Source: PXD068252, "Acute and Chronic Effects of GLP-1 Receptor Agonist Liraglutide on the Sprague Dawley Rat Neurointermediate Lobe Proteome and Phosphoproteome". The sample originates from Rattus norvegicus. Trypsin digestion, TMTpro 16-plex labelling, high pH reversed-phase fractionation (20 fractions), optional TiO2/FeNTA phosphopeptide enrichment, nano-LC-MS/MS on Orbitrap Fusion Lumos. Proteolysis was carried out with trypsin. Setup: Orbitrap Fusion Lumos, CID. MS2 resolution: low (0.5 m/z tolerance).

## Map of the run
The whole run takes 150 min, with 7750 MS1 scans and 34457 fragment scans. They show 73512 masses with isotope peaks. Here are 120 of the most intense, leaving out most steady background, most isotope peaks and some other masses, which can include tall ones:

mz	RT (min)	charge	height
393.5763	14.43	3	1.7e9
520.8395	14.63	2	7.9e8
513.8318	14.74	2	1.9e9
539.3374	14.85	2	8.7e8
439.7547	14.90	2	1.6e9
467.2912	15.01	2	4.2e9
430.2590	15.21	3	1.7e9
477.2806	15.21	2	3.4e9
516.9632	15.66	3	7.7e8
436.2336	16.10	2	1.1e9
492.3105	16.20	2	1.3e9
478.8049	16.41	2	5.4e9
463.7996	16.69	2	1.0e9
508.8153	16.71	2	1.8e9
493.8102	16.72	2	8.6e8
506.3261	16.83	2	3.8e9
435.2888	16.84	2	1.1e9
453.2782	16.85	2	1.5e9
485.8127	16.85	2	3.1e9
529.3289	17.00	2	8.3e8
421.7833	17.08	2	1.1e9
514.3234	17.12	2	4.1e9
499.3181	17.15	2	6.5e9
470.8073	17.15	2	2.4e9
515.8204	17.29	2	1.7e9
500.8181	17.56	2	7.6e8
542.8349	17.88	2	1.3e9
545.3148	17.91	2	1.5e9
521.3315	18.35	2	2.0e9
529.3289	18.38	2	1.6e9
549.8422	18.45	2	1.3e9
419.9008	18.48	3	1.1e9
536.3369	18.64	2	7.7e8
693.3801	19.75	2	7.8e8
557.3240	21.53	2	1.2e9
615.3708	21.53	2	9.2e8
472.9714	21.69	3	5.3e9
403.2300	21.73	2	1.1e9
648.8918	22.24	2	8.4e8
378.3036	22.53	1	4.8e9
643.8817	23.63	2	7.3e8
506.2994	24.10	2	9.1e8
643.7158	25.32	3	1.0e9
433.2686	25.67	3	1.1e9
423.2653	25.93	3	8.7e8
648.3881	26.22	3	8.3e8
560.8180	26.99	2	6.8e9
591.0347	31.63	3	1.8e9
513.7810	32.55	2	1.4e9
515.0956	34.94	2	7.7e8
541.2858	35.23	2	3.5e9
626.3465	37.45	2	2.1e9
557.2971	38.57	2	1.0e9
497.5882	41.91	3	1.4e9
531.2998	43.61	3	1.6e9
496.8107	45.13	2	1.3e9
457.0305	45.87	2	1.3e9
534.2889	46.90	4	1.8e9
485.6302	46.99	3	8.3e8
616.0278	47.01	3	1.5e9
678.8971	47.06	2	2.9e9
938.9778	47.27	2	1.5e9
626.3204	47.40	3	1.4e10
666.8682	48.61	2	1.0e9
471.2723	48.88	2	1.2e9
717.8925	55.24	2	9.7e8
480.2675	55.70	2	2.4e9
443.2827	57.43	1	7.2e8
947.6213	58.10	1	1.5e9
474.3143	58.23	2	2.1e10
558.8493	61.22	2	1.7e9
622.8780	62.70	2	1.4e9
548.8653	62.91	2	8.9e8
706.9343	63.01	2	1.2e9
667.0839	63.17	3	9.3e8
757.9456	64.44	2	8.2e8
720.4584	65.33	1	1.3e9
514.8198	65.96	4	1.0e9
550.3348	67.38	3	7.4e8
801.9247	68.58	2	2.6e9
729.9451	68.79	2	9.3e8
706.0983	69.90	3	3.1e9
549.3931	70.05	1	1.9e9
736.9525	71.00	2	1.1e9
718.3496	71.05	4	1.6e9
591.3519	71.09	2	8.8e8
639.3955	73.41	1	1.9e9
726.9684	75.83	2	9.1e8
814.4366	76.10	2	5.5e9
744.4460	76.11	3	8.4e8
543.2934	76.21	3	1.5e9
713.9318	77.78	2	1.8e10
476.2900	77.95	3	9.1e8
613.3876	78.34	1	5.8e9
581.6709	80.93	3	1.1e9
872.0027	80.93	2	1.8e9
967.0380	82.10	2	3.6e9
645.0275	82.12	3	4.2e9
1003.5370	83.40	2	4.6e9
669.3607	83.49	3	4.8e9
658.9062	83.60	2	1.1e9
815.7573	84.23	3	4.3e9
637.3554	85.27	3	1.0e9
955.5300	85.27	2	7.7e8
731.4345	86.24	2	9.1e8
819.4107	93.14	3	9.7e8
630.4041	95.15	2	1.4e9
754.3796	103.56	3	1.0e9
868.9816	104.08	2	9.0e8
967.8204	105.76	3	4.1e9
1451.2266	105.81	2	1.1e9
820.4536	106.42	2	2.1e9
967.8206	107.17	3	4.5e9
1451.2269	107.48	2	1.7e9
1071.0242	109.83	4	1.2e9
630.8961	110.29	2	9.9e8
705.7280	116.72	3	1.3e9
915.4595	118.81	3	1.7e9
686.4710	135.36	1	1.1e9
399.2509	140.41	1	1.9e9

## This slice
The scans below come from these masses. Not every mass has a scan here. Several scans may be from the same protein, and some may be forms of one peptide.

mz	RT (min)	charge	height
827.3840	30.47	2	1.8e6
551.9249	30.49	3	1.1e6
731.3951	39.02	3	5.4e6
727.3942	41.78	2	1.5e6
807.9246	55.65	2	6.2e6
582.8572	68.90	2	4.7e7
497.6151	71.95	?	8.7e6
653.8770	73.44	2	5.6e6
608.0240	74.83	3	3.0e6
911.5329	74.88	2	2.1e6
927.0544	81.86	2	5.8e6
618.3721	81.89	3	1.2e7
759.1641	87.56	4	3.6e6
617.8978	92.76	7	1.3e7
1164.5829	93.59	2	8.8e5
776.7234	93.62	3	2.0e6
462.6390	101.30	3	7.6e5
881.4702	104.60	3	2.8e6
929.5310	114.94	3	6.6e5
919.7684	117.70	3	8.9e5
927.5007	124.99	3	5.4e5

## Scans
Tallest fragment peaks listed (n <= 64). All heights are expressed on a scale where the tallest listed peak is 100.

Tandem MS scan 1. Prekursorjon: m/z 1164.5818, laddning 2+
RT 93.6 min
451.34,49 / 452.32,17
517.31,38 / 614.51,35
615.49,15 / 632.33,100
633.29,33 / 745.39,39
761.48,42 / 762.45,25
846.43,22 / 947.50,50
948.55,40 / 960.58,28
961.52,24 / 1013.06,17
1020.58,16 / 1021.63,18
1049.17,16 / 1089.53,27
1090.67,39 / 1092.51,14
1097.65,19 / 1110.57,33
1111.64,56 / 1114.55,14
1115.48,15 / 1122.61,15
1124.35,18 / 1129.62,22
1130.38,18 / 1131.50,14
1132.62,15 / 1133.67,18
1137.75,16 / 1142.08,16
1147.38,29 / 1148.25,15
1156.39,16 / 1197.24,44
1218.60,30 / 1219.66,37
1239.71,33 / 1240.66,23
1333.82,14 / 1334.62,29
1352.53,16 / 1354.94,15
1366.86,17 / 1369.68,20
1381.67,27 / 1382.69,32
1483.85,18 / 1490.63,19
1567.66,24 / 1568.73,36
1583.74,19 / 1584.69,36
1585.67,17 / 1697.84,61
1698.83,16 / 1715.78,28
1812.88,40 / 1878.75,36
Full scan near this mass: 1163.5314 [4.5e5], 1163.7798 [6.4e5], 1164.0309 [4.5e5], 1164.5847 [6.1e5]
ID: (tmtpro)-PDDITNEEYGEFYK(tmtpro)
Confidence: very strong, 99%
Explained peaks:
| m/z | ion |
|---|---|
| 451.34 | y1 |
| 614.51 | y2 |
| 761.48 | y3 |
| 947.50 | y5 |
| 1110.57 | y6 |
| 1239.71 | y7 |
| 1583.74 | y10 |
| 517.31 | b2 |
| 632.33 | b3 |
| 745.39 | b4 |
| 846.43 | b5 |
| 960.58 | b6 |
| 1089.53 | b7 |
| 1218.60 | b8 |
| 1381.67 | b9 |
| 1567.66 | b11 |
| 1092.51 | y6-H2O |
| 452.32 | y1 13C |
| 615.49 | y2 13C |
| 633.29 | b3 13C |
| 762.45 | y3 13C |
| 1240.66 | y7 13C |

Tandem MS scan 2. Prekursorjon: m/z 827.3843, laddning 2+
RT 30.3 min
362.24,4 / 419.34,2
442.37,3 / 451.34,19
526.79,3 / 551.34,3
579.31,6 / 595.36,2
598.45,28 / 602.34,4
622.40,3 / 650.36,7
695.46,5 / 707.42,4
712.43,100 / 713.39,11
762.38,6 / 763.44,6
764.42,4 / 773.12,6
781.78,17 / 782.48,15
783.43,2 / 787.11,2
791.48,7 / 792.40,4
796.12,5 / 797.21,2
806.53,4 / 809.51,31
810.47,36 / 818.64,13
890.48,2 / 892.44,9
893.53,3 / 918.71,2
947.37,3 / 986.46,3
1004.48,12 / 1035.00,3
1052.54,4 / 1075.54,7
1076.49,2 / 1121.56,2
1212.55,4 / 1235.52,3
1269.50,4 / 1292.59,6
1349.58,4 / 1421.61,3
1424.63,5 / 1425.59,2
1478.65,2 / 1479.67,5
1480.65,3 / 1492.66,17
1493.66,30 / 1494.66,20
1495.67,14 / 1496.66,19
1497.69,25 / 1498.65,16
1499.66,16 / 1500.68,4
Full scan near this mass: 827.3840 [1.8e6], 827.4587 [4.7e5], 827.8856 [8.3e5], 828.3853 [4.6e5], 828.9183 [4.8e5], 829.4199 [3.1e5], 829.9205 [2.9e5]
ID: (tmtpro)-GGC(cam)AGGQC(cam)C(cam)GPLR
Confidence: very strong, 99%
Explained peaks:
| m/z | ion |
|---|---|
| 442.37 | y4 |
| 602.34 | y5 |
| 762.38 | y6 |
| 890.48 | y7 |
| 947.37 | y8 |
| 1004.48 | y9 |
| 1075.54 | y10 |
| 1235.52 | y11 |
| 1292.59 | y12 |
| 362.24 | b1 |
| 419.34 | b2 |
| 579.31 | b3 |
| 650.36 | b4 |
| 707.42 | b5 |
| 764.42 | b6 |
| 892.44 | b7 |
| 1052.54 | b8 |
| 1212.55 | b9 |
| 1269.50 | b10 |
| 1479.67 | b12 |
| 986.46 | y9-H2O |
| 1349.58 | b11-NH3 |
| 551.34 | a3 |
| 622.40 | a4 |
| 818.64 | prec-H2O²⁺ |
| 893.53 | b7 13C |
| 1076.49 | y10 13C |
| 1480.65 | b12 13C |

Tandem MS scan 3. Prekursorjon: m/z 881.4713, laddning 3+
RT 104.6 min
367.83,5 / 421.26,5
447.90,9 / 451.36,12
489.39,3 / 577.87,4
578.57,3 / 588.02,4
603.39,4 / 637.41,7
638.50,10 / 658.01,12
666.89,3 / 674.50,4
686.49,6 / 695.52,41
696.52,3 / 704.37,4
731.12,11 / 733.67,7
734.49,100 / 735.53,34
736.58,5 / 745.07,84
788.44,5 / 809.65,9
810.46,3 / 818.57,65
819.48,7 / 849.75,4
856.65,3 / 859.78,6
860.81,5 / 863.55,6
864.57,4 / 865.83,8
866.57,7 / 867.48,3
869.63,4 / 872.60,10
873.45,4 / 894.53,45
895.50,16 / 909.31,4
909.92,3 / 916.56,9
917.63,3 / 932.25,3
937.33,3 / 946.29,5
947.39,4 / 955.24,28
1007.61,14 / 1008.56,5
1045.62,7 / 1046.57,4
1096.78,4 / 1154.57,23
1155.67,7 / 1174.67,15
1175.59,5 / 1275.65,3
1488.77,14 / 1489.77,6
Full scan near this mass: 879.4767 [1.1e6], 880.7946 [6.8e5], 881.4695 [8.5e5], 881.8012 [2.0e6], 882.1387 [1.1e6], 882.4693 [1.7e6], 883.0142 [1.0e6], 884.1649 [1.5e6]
ID: (tmtpro)-ALNANQEETGGVFLC(cam)PWK(tmtpro)
Confidence: very strong, 99%
Explained peaks:
| m/z | ion |
|---|---|
| 451.36 | y1 |
| 637.41 | y2 |
| 734.49 | y3 |
| 367.83 | y3²⁺ |
| 894.53 | y4 |
| 447.90 | y4²⁺ |
| 1007.61 | y5 |
| 1154.57 | y6 |
| 577.87 | y6²⁺ |
| 489.39 | b2 |
| 603.39 | b3 |
| 674.50 | b4 |
| 788.44 | b5 |
| 916.56 | b6 |
| 1045.62 | b7 |
| 1174.67 | b8 |
| 1275.65 | b9 |
| 638.50 | b9²⁺ |
| 666.89 | b10²⁺ |
| 695.52 | b11²⁺ |
| 1488.77 | b12 |
| 745.07 | b12²⁺ |
| 818.57 | b13²⁺ |
| 955.24 | b15²⁺ |
| 1096.78 | b17²⁺ |
| 658.01 | b10-H2O²⁺ |
| 686.49 | b11-H2O²⁺ |
| 809.65 | b13-H2O²⁺ |
| 735.53 | y3 13C |
| 895.50 | y4 13C |
| 917.63 | b6 13C |
| 1008.56 | y5 13C |
| 1046.57 | b7 13C |
| 1155.67 | y6 13C |
| 1175.59 | b8 13C |
| 1489.77 | b12 13C |

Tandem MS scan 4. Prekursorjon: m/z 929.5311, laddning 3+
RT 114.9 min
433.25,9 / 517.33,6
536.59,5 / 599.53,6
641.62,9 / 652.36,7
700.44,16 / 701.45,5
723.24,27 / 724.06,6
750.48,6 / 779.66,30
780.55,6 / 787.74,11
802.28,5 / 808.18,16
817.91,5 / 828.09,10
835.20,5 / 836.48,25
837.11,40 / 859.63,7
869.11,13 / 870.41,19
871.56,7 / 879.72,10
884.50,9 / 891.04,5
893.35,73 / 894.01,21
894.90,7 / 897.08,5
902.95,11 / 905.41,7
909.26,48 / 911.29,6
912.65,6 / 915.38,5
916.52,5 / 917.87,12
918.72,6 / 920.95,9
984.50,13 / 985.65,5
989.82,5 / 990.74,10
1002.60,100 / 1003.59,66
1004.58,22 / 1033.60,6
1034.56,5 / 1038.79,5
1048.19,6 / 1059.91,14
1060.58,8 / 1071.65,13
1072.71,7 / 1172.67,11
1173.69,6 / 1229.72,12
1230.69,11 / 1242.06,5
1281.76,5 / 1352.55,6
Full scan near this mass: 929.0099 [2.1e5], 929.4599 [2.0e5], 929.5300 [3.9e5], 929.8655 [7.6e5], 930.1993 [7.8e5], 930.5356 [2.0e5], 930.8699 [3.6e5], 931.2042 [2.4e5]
ID: (tmtpro)-QPAVGINSPLYLGGIPTSTGLSALR
Confidence: strong, 90%
Explained peaks:
| m/z | ion |
|---|---|
| 905.41 | y9 |
| 1002.60 | y10 |
| 1172.67 | y12 |
| 1229.72 | y13 |
| 433.25 | b1 |
| 700.44 | b4 |
| 870.41 | b6 |
| 984.50 | b7 |
| 1071.65 | b8 |
| 1281.76 | b10 |
| 641.62 | b10²⁺ |
| 779.66 | b12²⁺ |
| 808.18 | b13²⁺ |
| 836.48 | b14²⁺ |
| 893.35 | b15²⁺ |
| 884.50 | b15-H2O²⁺ or b15-NH3²⁺ |
| 701.45 | b4 13C |
| 871.56 | b6 13C |
| 985.65 | b7 13C |
| 1003.59 | y10 13C |
| 1072.71 | b8 13C |
| 1173.69 | y12 13C |
| 1230.69 | y13 13C |

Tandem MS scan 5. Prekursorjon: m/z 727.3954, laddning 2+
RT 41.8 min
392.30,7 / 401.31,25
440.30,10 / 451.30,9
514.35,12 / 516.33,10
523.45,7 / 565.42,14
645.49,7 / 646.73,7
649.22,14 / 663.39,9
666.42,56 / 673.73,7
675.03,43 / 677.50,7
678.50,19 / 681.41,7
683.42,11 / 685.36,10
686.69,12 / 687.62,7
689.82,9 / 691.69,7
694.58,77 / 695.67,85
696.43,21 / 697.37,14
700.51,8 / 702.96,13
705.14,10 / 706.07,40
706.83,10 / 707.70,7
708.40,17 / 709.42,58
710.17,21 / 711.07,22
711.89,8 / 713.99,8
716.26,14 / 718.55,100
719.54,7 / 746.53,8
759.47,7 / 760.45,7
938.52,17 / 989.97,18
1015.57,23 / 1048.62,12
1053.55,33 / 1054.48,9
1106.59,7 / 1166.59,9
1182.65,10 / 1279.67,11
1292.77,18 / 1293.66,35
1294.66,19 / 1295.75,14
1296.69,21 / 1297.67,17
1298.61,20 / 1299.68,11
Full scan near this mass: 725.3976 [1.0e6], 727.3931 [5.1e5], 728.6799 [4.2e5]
ID: (tmtpro)-TSSTQEDIIR
Confidence: very strong, 99%
Explained peaks:
| m/z | ion |
|---|---|
| 401.31 | y3 |
| 516.33 | y4 |
| 645.49 | y5 |
| 1048.62 | y9 |
| 681.41 | b4 |
| 938.52 | b6 |
| 1053.55 | b7 |
| 1166.59 | b8 |
| 1279.67 | b9 |
| 663.39 | b4-H2O |
| 718.55 | prec-H2O²⁺ |
| 1054.48 | b7 13C |

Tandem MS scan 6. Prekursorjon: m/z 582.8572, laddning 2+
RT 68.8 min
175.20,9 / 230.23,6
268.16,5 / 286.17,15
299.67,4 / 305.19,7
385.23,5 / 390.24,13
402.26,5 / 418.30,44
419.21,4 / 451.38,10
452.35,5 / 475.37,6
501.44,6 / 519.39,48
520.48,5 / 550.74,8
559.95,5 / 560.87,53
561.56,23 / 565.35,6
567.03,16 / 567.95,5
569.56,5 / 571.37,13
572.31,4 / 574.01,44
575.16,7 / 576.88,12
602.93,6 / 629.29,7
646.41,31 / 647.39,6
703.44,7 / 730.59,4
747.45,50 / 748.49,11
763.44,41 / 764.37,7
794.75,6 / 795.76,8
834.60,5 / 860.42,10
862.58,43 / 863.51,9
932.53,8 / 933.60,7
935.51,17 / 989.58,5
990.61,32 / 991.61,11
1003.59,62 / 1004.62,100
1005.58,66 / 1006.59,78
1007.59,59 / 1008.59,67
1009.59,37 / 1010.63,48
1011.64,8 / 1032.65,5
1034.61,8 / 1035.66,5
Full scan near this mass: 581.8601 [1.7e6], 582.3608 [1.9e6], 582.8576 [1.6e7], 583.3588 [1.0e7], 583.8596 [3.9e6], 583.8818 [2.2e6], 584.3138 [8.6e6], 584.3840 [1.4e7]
ID: (tmtpro)-LTPFVQR
Confidence: strong, 95%
Explained peaks:
| m/z | ion |
|---|---|
| 175.20 | y1 |
| 402.26 | y3 |
| 646.41 | y5 |
| 747.45 | y6 |
| 418.30 | b1 |
| 519.39 | b2 |
| 763.44 | b4 |
| 862.58 | b5 |
| 990.61 | b6 |
| 286.17 | y2-NH3 |
| 385.23 | y3-NH3 |
| 629.29 | y5-NH3 |
| 501.44 | b2-H2O |
| 390.24 | a1 |
| 834.60 | a5 |
| 574.01 | prec-H2O²⁺ |
| 419.21 | b1 13C |
| 520.48 | b2 13C |
| 647.39 | y5 13C |
| 748.49 | y6 13C |
| 764.37 | b4 13C |
| 863.51 | b5 13C |
| 991.61 | b6 13C |

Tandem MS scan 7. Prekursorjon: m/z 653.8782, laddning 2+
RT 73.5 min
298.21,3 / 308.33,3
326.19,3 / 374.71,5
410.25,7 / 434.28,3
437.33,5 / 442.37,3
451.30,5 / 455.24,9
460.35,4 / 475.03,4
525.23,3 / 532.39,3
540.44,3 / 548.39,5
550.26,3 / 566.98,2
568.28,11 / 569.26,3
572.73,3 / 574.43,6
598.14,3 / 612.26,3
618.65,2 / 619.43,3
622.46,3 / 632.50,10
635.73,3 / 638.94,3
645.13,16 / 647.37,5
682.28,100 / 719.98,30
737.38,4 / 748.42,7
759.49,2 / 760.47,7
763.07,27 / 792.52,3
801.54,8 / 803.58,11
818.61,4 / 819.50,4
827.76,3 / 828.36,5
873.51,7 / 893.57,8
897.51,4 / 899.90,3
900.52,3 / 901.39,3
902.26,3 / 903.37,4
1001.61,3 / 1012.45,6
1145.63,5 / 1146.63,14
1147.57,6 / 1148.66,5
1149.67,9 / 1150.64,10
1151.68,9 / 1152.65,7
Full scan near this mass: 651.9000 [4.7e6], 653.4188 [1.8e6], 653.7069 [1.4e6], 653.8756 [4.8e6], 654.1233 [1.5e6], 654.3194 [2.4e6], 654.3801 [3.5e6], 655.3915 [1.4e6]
ID: (tmtpro)-ENVILQMR
Confidence: strong, 90%
Explained peaks:
| m/z | ion |
|---|---|
| 759.49 | y6 |
| 548.39 | b2 |
| 647.37 | b3 |
| 760.47 | b4 |
| 1001.61 | b6 |
| 619.43 | a3 |
| 645.13 | prec-H2O²⁺ |

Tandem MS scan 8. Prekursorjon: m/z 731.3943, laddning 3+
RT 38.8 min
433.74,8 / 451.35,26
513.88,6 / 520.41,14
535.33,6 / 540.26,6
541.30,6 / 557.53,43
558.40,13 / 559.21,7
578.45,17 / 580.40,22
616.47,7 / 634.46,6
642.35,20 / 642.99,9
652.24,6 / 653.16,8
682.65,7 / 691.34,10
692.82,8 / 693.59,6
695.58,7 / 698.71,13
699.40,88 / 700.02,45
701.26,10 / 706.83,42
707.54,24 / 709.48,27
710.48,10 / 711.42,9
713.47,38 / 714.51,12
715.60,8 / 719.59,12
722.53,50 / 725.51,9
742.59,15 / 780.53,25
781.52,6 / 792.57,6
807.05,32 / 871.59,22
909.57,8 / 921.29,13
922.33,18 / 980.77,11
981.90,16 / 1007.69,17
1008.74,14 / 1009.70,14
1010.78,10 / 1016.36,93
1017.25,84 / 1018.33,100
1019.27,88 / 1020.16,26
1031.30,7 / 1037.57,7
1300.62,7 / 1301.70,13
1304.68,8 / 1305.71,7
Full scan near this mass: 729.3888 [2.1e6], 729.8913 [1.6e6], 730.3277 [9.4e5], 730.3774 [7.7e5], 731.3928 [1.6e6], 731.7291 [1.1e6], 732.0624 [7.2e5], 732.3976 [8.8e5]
ID: (tmtpro)-K(tmtpro)EC(cam)EQEAEEK(tmtpro)
Confidence: very strong, 99%
Explained peaks:
| m/z | ion |
|---|---|
| 451.35 | y1 |
| 580.40 | y2 |
| 709.48 | y3 |
| 780.53 | y4 |
| 909.57 | y5 |
| 1037.57 | y6 |
| 433.74 | b2²⁺ |
| 513.88 | b3²⁺ |
| 578.45 | b4²⁺ |
| 642.35 | b5²⁺ |
| 706.83 | b6²⁺ |
| 742.59 | b7²⁺ |
| 807.05 | b8²⁺ |
| 871.59 | b9²⁺ |
| 691.34 | y3-H2O |
| 719.59 | y9-H2O²⁺ |
| 725.51 | prec-H2O³⁺ |
| 710.48 | y3 13C |
| 781.52 | y4 13C |

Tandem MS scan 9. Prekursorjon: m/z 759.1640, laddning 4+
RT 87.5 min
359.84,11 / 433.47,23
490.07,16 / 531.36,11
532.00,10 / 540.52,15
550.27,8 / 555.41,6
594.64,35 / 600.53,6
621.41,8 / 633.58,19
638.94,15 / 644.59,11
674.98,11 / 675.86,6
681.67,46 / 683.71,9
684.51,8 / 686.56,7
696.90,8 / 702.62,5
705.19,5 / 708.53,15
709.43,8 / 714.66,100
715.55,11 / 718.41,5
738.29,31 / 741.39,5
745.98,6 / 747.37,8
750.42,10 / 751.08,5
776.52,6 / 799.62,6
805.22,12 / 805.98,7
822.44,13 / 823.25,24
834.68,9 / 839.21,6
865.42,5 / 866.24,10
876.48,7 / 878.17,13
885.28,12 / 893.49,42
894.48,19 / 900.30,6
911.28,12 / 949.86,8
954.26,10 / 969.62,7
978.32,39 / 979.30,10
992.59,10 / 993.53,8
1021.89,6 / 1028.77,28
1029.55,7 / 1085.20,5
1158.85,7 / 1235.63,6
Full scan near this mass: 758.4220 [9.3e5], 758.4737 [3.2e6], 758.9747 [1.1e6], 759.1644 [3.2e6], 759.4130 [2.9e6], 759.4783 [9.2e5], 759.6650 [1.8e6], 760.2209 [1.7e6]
ID: (tmtpro)-HIYFITGETK(tmtpro)DQVANSAFVER
Confidence: very strong, 99%
Explained peaks:
| m/z | ion |
|---|---|
| 550.27 | y4 |
| 621.41 | y5 |
| 708.53 | y6 |
| 822.44 | y7 |
| 893.49 | y8 |
| 992.59 | y9 |
| 1235.63 | y11 |
| 834.68 | y12²⁺ |
| 885.28 | y13²⁺ |
| 949.86 | y14²⁺ |
| 978.32 | y15²⁺ |
| 1028.77 | y16²⁺ |
| 1085.20 | y17²⁺ |
| 1158.85 | y18²⁺ |
| 555.41 | b2 |
| 718.41 | b3 |
| 359.84 | b3²⁺ |
| 865.42 | b4 |
| 433.47 | b4²⁺ |
| 490.07 | b5²⁺ |
| 540.52 | b6²⁺ |
| 900.30 | b10²⁺ |
| 638.94 | b11³⁺ |
| 1021.89 | b12²⁺ |
| 681.67 | b12³⁺ |
| 714.66 | b13³⁺ |
| 738.29 | b14³⁺ |
| 878.17 | b18³⁺ |
| 954.26 | b20³⁺ |
| 633.58 | b8²⁺ or y14³⁺ |
| 709.43 | y6 13C |
| 894.48 | y8 13C |
| 993.53 | y9 13C |

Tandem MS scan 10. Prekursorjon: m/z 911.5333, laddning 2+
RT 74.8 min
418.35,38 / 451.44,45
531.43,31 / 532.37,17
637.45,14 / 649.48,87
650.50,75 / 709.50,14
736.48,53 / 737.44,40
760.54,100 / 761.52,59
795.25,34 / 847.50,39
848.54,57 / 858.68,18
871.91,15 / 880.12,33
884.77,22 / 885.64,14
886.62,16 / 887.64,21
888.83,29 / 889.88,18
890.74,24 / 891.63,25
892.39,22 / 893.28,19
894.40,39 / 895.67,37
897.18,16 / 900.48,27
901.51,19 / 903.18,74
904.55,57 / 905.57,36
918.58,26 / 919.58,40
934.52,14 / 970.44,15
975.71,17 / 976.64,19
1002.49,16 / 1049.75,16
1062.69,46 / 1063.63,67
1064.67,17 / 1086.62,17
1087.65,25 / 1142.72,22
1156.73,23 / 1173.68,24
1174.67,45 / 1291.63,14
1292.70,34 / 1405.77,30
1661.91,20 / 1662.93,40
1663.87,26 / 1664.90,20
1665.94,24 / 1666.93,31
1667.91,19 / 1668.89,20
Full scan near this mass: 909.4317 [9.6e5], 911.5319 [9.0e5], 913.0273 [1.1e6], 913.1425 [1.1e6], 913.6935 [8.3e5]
ID: (tmtpro)-LLGGDSAPASPTK(tmtpro)
Confidence: very strong, 99%
Explained peaks:
| m/z | ion |
|---|---|
| 451.44 | y1 |
| 649.48 | y3 |
| 736.48 | y4 |
| 904.55 | y6 |
| 975.71 | y7 |
| 1062.69 | y8 |
| 1291.63 | y11 |
| 418.35 | b1 |
| 531.43 | b2 |
| 760.54 | b5 |
| 847.50 | b6 |
| 918.58 | b7 |
| 1086.62 | b9 |
| 1173.68 | b10 |
| 886.62 | y6-H2O |
| 887.64 | y6-NH3 |
| 637.45 | y11-H2O²⁺ |
| 900.48 | b7-H2O |
| 761.52 | b5 13C |
| 901.51 | b7-H2O 13C |
| 905.57 | y6 13C |

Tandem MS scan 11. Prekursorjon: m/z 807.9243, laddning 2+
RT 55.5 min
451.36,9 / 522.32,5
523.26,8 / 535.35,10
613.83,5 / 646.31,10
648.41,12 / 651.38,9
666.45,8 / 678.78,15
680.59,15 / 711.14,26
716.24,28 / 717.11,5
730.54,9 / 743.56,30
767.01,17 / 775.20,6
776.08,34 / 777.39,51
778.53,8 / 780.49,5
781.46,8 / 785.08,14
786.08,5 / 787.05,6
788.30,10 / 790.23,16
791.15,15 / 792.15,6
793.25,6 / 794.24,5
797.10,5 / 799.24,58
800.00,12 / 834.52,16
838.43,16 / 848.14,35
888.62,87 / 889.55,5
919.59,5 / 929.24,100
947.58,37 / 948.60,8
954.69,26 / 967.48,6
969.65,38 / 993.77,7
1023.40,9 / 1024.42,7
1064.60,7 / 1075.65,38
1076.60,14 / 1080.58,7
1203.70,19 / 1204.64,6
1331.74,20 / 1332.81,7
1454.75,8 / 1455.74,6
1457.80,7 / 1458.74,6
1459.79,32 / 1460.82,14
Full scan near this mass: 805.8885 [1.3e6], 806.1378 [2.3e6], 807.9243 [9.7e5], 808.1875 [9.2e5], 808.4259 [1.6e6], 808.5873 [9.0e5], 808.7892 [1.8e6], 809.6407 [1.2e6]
ID: (tmtpro)-TELEGLQQQQH
Confidence: very strong, 99%
Explained peaks:
| m/z | ion |
|---|---|
| 781.46 | y6 |
| 838.43 | y7 |
| 967.48 | y8 |
| 1080.58 | y9 |
| 535.35 | b2 |
| 648.41 | b3 |
| 777.39 | b4 |
| 834.52 | b5 |
| 947.58 | b6 |
| 1075.65 | b7 |
| 1203.70 | b8 |
| 1331.74 | b9 |
| 1459.79 | b10 |
| 522.32 | y4-H2O |
| 523.26 | y4-NH3 |
| 651.38 | y5-NH3 |
| 919.59 | a6 |
| 799.24 | prec-H2O²⁺ |
| 778.53 | b4 13C |
| 948.60 | b6 13C |
| 1076.60 | b7 13C |
| 1204.64 | b8 13C |
| 1332.81 | b9 13C |
| 1460.82 | b10 13C |

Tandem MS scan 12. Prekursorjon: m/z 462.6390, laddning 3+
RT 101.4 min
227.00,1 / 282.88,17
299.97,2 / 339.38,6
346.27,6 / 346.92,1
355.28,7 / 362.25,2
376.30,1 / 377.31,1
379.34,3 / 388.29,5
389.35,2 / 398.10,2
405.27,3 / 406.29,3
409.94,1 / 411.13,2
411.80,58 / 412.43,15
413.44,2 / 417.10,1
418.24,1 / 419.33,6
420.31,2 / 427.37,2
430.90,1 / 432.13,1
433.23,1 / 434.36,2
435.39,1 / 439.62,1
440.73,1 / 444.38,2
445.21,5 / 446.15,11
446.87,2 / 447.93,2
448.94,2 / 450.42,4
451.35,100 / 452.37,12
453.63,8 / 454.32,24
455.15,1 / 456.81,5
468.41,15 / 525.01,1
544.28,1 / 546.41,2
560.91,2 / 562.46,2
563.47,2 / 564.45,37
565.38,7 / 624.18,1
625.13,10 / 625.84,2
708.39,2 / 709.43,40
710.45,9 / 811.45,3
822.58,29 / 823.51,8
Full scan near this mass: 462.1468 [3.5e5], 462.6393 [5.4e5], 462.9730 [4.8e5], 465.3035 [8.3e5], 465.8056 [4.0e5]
ID: (tmtpro)-GLSFLLK(tmtpro)
Confidence: weak, 60%
Alternative assignments: (tmtpro)-GISFIIK(tmtpro) (weak, 40%)
Leucine and isoleucine cannot be told apart here.
Explained peaks for the leading candidate:
| m/z | ion |
|---|---|
| 451.35 | y1 |
| 564.45 | y2 |
| 282.88 | y2²⁺ |
| 339.38 | y3²⁺ |
| 362.25 | b1 |
| 562.46 | b3 |
| 709.43 | b4 |
| 355.28 | b4²⁺ |
| 822.58 | b5 |
| 411.80 | b5²⁺ |
| 468.41 | b6²⁺ |
| 434.36 | y1-NH3 |
| 452.37 | y1 13C |
| 565.38 | y2 13C |
| 710.45 | b4 13C |
| 823.51 | b5 13C |

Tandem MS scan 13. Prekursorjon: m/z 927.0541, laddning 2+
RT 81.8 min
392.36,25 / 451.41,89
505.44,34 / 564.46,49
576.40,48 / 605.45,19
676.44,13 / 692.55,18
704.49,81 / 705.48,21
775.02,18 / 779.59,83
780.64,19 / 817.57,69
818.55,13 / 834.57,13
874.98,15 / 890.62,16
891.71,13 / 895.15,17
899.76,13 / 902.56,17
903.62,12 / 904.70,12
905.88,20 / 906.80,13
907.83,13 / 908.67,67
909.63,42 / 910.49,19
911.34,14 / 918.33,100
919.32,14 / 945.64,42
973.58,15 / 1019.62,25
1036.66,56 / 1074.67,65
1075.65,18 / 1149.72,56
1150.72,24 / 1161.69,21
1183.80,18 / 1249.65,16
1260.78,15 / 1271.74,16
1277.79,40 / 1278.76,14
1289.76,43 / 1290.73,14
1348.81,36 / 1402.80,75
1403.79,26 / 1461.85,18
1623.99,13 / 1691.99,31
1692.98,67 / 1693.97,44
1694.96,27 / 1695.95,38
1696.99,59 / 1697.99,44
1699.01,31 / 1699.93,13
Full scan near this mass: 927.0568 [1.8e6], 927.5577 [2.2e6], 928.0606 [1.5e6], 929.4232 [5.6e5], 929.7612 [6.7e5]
ID: (tmtpro)-SLAQLQESQLK(tmtpro)
Confidence: very strong, 99%
Explained peaks:
| m/z | ion |
|---|---|
| 451.41 | y1 |
| 564.46 | y2 |
| 692.55 | y3 |
| 779.59 | y4 |
| 908.67 | y5 |
| 1036.66 | y6 |
| 1149.72 | y7 |
| 1277.79 | y8 |
| 1348.81 | y9 |
| 1461.85 | y10 |
| 392.36 | b1 |
| 505.44 | b2 |
| 576.40 | b3 |
| 704.49 | b4 |
| 817.57 | b5 |
| 945.64 | b6 |
| 1074.67 | b7 |
| 1161.69 | b8 |
| 1289.76 | b9 |
| 1402.80 | b10 |
| 890.62 | y5-H2O |
| 1019.62 | y6-NH3 |
| 1260.78 | y8-NH3 |
| 1271.74 | b9-H2O |
| 676.44 | a4 |
| 918.33 | prec-H2O²⁺ |
| 705.48 | b4 13C |
| 780.64 | y4 13C |
| 818.55 | b5 13C |
| 909.63 | y5 13C |
| 1075.65 | b7 13C |
| 1150.72 | y7 13C |
| 1278.76 | y8 13C |
| 1290.73 | b9 13C |
| 1403.79 | b10 13C |

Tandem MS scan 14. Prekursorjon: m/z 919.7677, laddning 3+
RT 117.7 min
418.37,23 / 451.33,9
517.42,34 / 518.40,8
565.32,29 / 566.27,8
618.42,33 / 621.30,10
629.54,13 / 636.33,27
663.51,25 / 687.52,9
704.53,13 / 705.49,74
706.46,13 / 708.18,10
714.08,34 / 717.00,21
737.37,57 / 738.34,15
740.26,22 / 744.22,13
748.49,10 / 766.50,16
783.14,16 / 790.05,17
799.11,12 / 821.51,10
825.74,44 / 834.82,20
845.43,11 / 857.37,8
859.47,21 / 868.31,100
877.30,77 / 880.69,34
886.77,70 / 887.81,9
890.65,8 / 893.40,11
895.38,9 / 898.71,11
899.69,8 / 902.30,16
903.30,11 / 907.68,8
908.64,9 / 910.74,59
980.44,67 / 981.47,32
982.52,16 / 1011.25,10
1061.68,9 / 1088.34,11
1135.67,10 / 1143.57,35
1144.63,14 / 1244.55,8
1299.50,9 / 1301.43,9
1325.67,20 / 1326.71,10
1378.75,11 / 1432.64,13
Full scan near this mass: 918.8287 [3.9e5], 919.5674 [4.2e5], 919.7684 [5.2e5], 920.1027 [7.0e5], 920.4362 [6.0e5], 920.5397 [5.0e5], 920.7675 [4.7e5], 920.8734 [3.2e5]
ID: (tmtpro)-LVTSPC(triox)C(cam)IVTSTYGWTANM(ox)ER
Confidence: strong, 85%
Explained peaks:
| m/z | ion |
|---|---|
| 451.33 | y3 |
| 565.32 | y4 |
| 636.33 | y5 |
| 737.37 | y6 |
| 980.44 | y8 |
| 1143.57 | y9 |
| 1244.55 | y10 |
| 1432.64 | y12 |
| 717.00 | y12²⁺ |
| 766.50 | y13²⁺ |
| 418.37 | b1 |
| 517.42 | b2 |
| 618.42 | b3 |
| 705.49 | b4 |
| 1325.67 | b9 |
| 714.08 | b10²⁺ |
| 1011.25 | b15²⁺ |
| 687.52 | b4-H2O |
| 748.49 | b11-H2O²⁺ |
| 799.11 | b12-H2O²⁺ |
| 880.69 | b13-H2O²⁺ |
| 1061.68 | b16²⁺ or y18-H2O²⁺ |
| 518.40 | b2 13C |
| 566.27 | y4 13C |
| 706.46 | b4 13C |
| 738.34 | y6 13C |
| 981.47 | y8 13C |
| 1144.63 | y9 13C |
| 1326.71 | b9 13C |

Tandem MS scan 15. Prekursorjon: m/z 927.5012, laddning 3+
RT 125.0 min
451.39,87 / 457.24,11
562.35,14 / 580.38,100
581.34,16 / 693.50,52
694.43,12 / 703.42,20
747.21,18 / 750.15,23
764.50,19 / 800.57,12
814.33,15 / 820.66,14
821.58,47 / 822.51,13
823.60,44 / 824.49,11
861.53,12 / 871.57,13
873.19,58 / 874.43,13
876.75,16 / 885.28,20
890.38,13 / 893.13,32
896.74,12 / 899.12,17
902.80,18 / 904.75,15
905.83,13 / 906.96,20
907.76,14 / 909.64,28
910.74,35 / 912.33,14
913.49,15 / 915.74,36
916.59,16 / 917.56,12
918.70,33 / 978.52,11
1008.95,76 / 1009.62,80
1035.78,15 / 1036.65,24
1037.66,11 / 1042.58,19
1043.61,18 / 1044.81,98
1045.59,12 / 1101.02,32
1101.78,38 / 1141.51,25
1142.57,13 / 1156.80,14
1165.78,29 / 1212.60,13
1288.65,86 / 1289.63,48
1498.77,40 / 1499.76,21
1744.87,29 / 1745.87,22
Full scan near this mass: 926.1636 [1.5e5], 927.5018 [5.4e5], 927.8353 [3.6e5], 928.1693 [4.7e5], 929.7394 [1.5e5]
ID: (tmtpro)-LGVEN(deam)C(cam)YFPIFVSQGALEK(tmtpro)
Confidence: strong, 95%
Explained peaks:
| m/z | ion |
|---|---|
| 451.39 | y1 |
| 580.38 | y2 |
| 693.50 | y3 |
| 764.50 | y4 |
| 821.58 | y5 |
| 1036.65 | y7 |
| 747.21 | y11²⁺ |
| 820.66 | y12²⁺ |
| 703.42 | b4 |
| 978.52 | b6 |
| 1141.51 | b7 |
| 1288.65 | b8 |
| 1498.77 | b10 |
| 750.15 | b10²⁺ |
| 823.60 | b11²⁺ |
| 1744.87 | b12 |
| 873.19 | b12²⁺ |
| 1008.95 | b15²⁺ |
| 1044.81 | b16²⁺ |
| 1101.02 | b17²⁺ |
| 1165.78 | b18²⁺ |
| 562.35 | y2-H2O |
| 893.13 | y13-H2O²⁺ |
| 457.24 | b2-H2O |
| 800.57 | b5-H2O |
| 1035.78 | b16-H2O²⁺ |
| 1156.80 | b18-H2O²⁺ |
| 581.34 | y2 13C |
| 694.43 | y3 13C |
| 822.51 | y5 13C |
| 1037.66 | y7 13C |
| 1142.57 | b7 13C |
| 1289.63 | b8 13C |
| 1499.76 | b10 13C |
| 1745.87 | b12 13C |

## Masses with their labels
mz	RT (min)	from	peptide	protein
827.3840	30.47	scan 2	(tmtpro)-GGC(cam)AGGQC(cam)C(cam)GPLR	Slit2
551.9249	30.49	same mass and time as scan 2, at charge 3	(tmtpro)-GGC(cam)AGGQC(cam)C(cam)GPLR	Slit2
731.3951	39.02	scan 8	(tmtpro)-K(tmtpro)EC(cam)EQEAEEK(tmtpro)	Golga4
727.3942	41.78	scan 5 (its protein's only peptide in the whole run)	(tmtpro)-TSSTQEDIIR	Sh2d4a (rests on one peptide)
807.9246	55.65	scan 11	(tmtpro)-TELEGLQQQQH	Golga4
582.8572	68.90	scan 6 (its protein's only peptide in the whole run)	(tmtpro)-LTPFVQR	Apoa2 (rests on one peptide)
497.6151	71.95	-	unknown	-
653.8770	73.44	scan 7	(tmtpro)-ENVILQMR	Golga4
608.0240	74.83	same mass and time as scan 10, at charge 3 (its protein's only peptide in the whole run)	(tmtpro)-LLGGDSAPASPTK(tmtpro)	Tmem176b (rests on one peptide)
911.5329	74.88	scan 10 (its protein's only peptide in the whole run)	(tmtpro)-LLGGDSAPASPTK(tmtpro)	Tmem176b (rests on one peptide)
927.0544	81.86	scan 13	(tmtpro)-SLAQLQESQLK(tmtpro)	Golga4
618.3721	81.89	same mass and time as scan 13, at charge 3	(tmtpro)-SLAQLQESQLK(tmtpro)	Golga4
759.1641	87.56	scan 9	(tmtpro)-HIYFITGETK(tmtpro)DQVANSAFVER	Hsp90aa1
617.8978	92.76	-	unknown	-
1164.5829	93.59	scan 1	(tmtpro)-PDDITNEEYGEFYK(tmtpro)	Hsp90aa1
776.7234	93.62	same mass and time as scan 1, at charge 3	(tmtpro)-PDDITNEEYGEFYK(tmtpro)	Hsp90aa1
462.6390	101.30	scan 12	(tmtpro)-GLSFLLK(tmtpro) (I or L uncertain)	Gtf2i
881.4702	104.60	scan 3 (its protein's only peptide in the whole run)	(tmtpro)-ALNANQEETGGVFLC(cam)PWK(tmtpro)	Itga2b (rests on one peptide)
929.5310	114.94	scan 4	(tmtpro)-QPAVGINSPLYLGGIPTSTGLSALR	Slit3
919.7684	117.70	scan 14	(tmtpro)-LVTSPC(triox)C(cam)IVTSTYGWTANM(ox)ER	Hsp90aa1
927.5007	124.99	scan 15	(tmtpro)-LGVEN(deam)C(cam)YFPIFVSQGALEK(tmtpro)	Eprs1

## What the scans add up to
- Scans 1, 9 and 14: 3 peptides of Heat shock protein HSP 90-alpha (Hsp90aa1, P82995). These scans cover residues 302-315, 491-511 and 593-613 of its 733 residues.
- Scans 7, 8, 11 and 13: 4 peptides of Golgin subfamily A member 4 (Golga4, Q5U4E6). These scans cover residues 660-670, 925-935, 952-959 and 2001-2010 of its 2259 residues.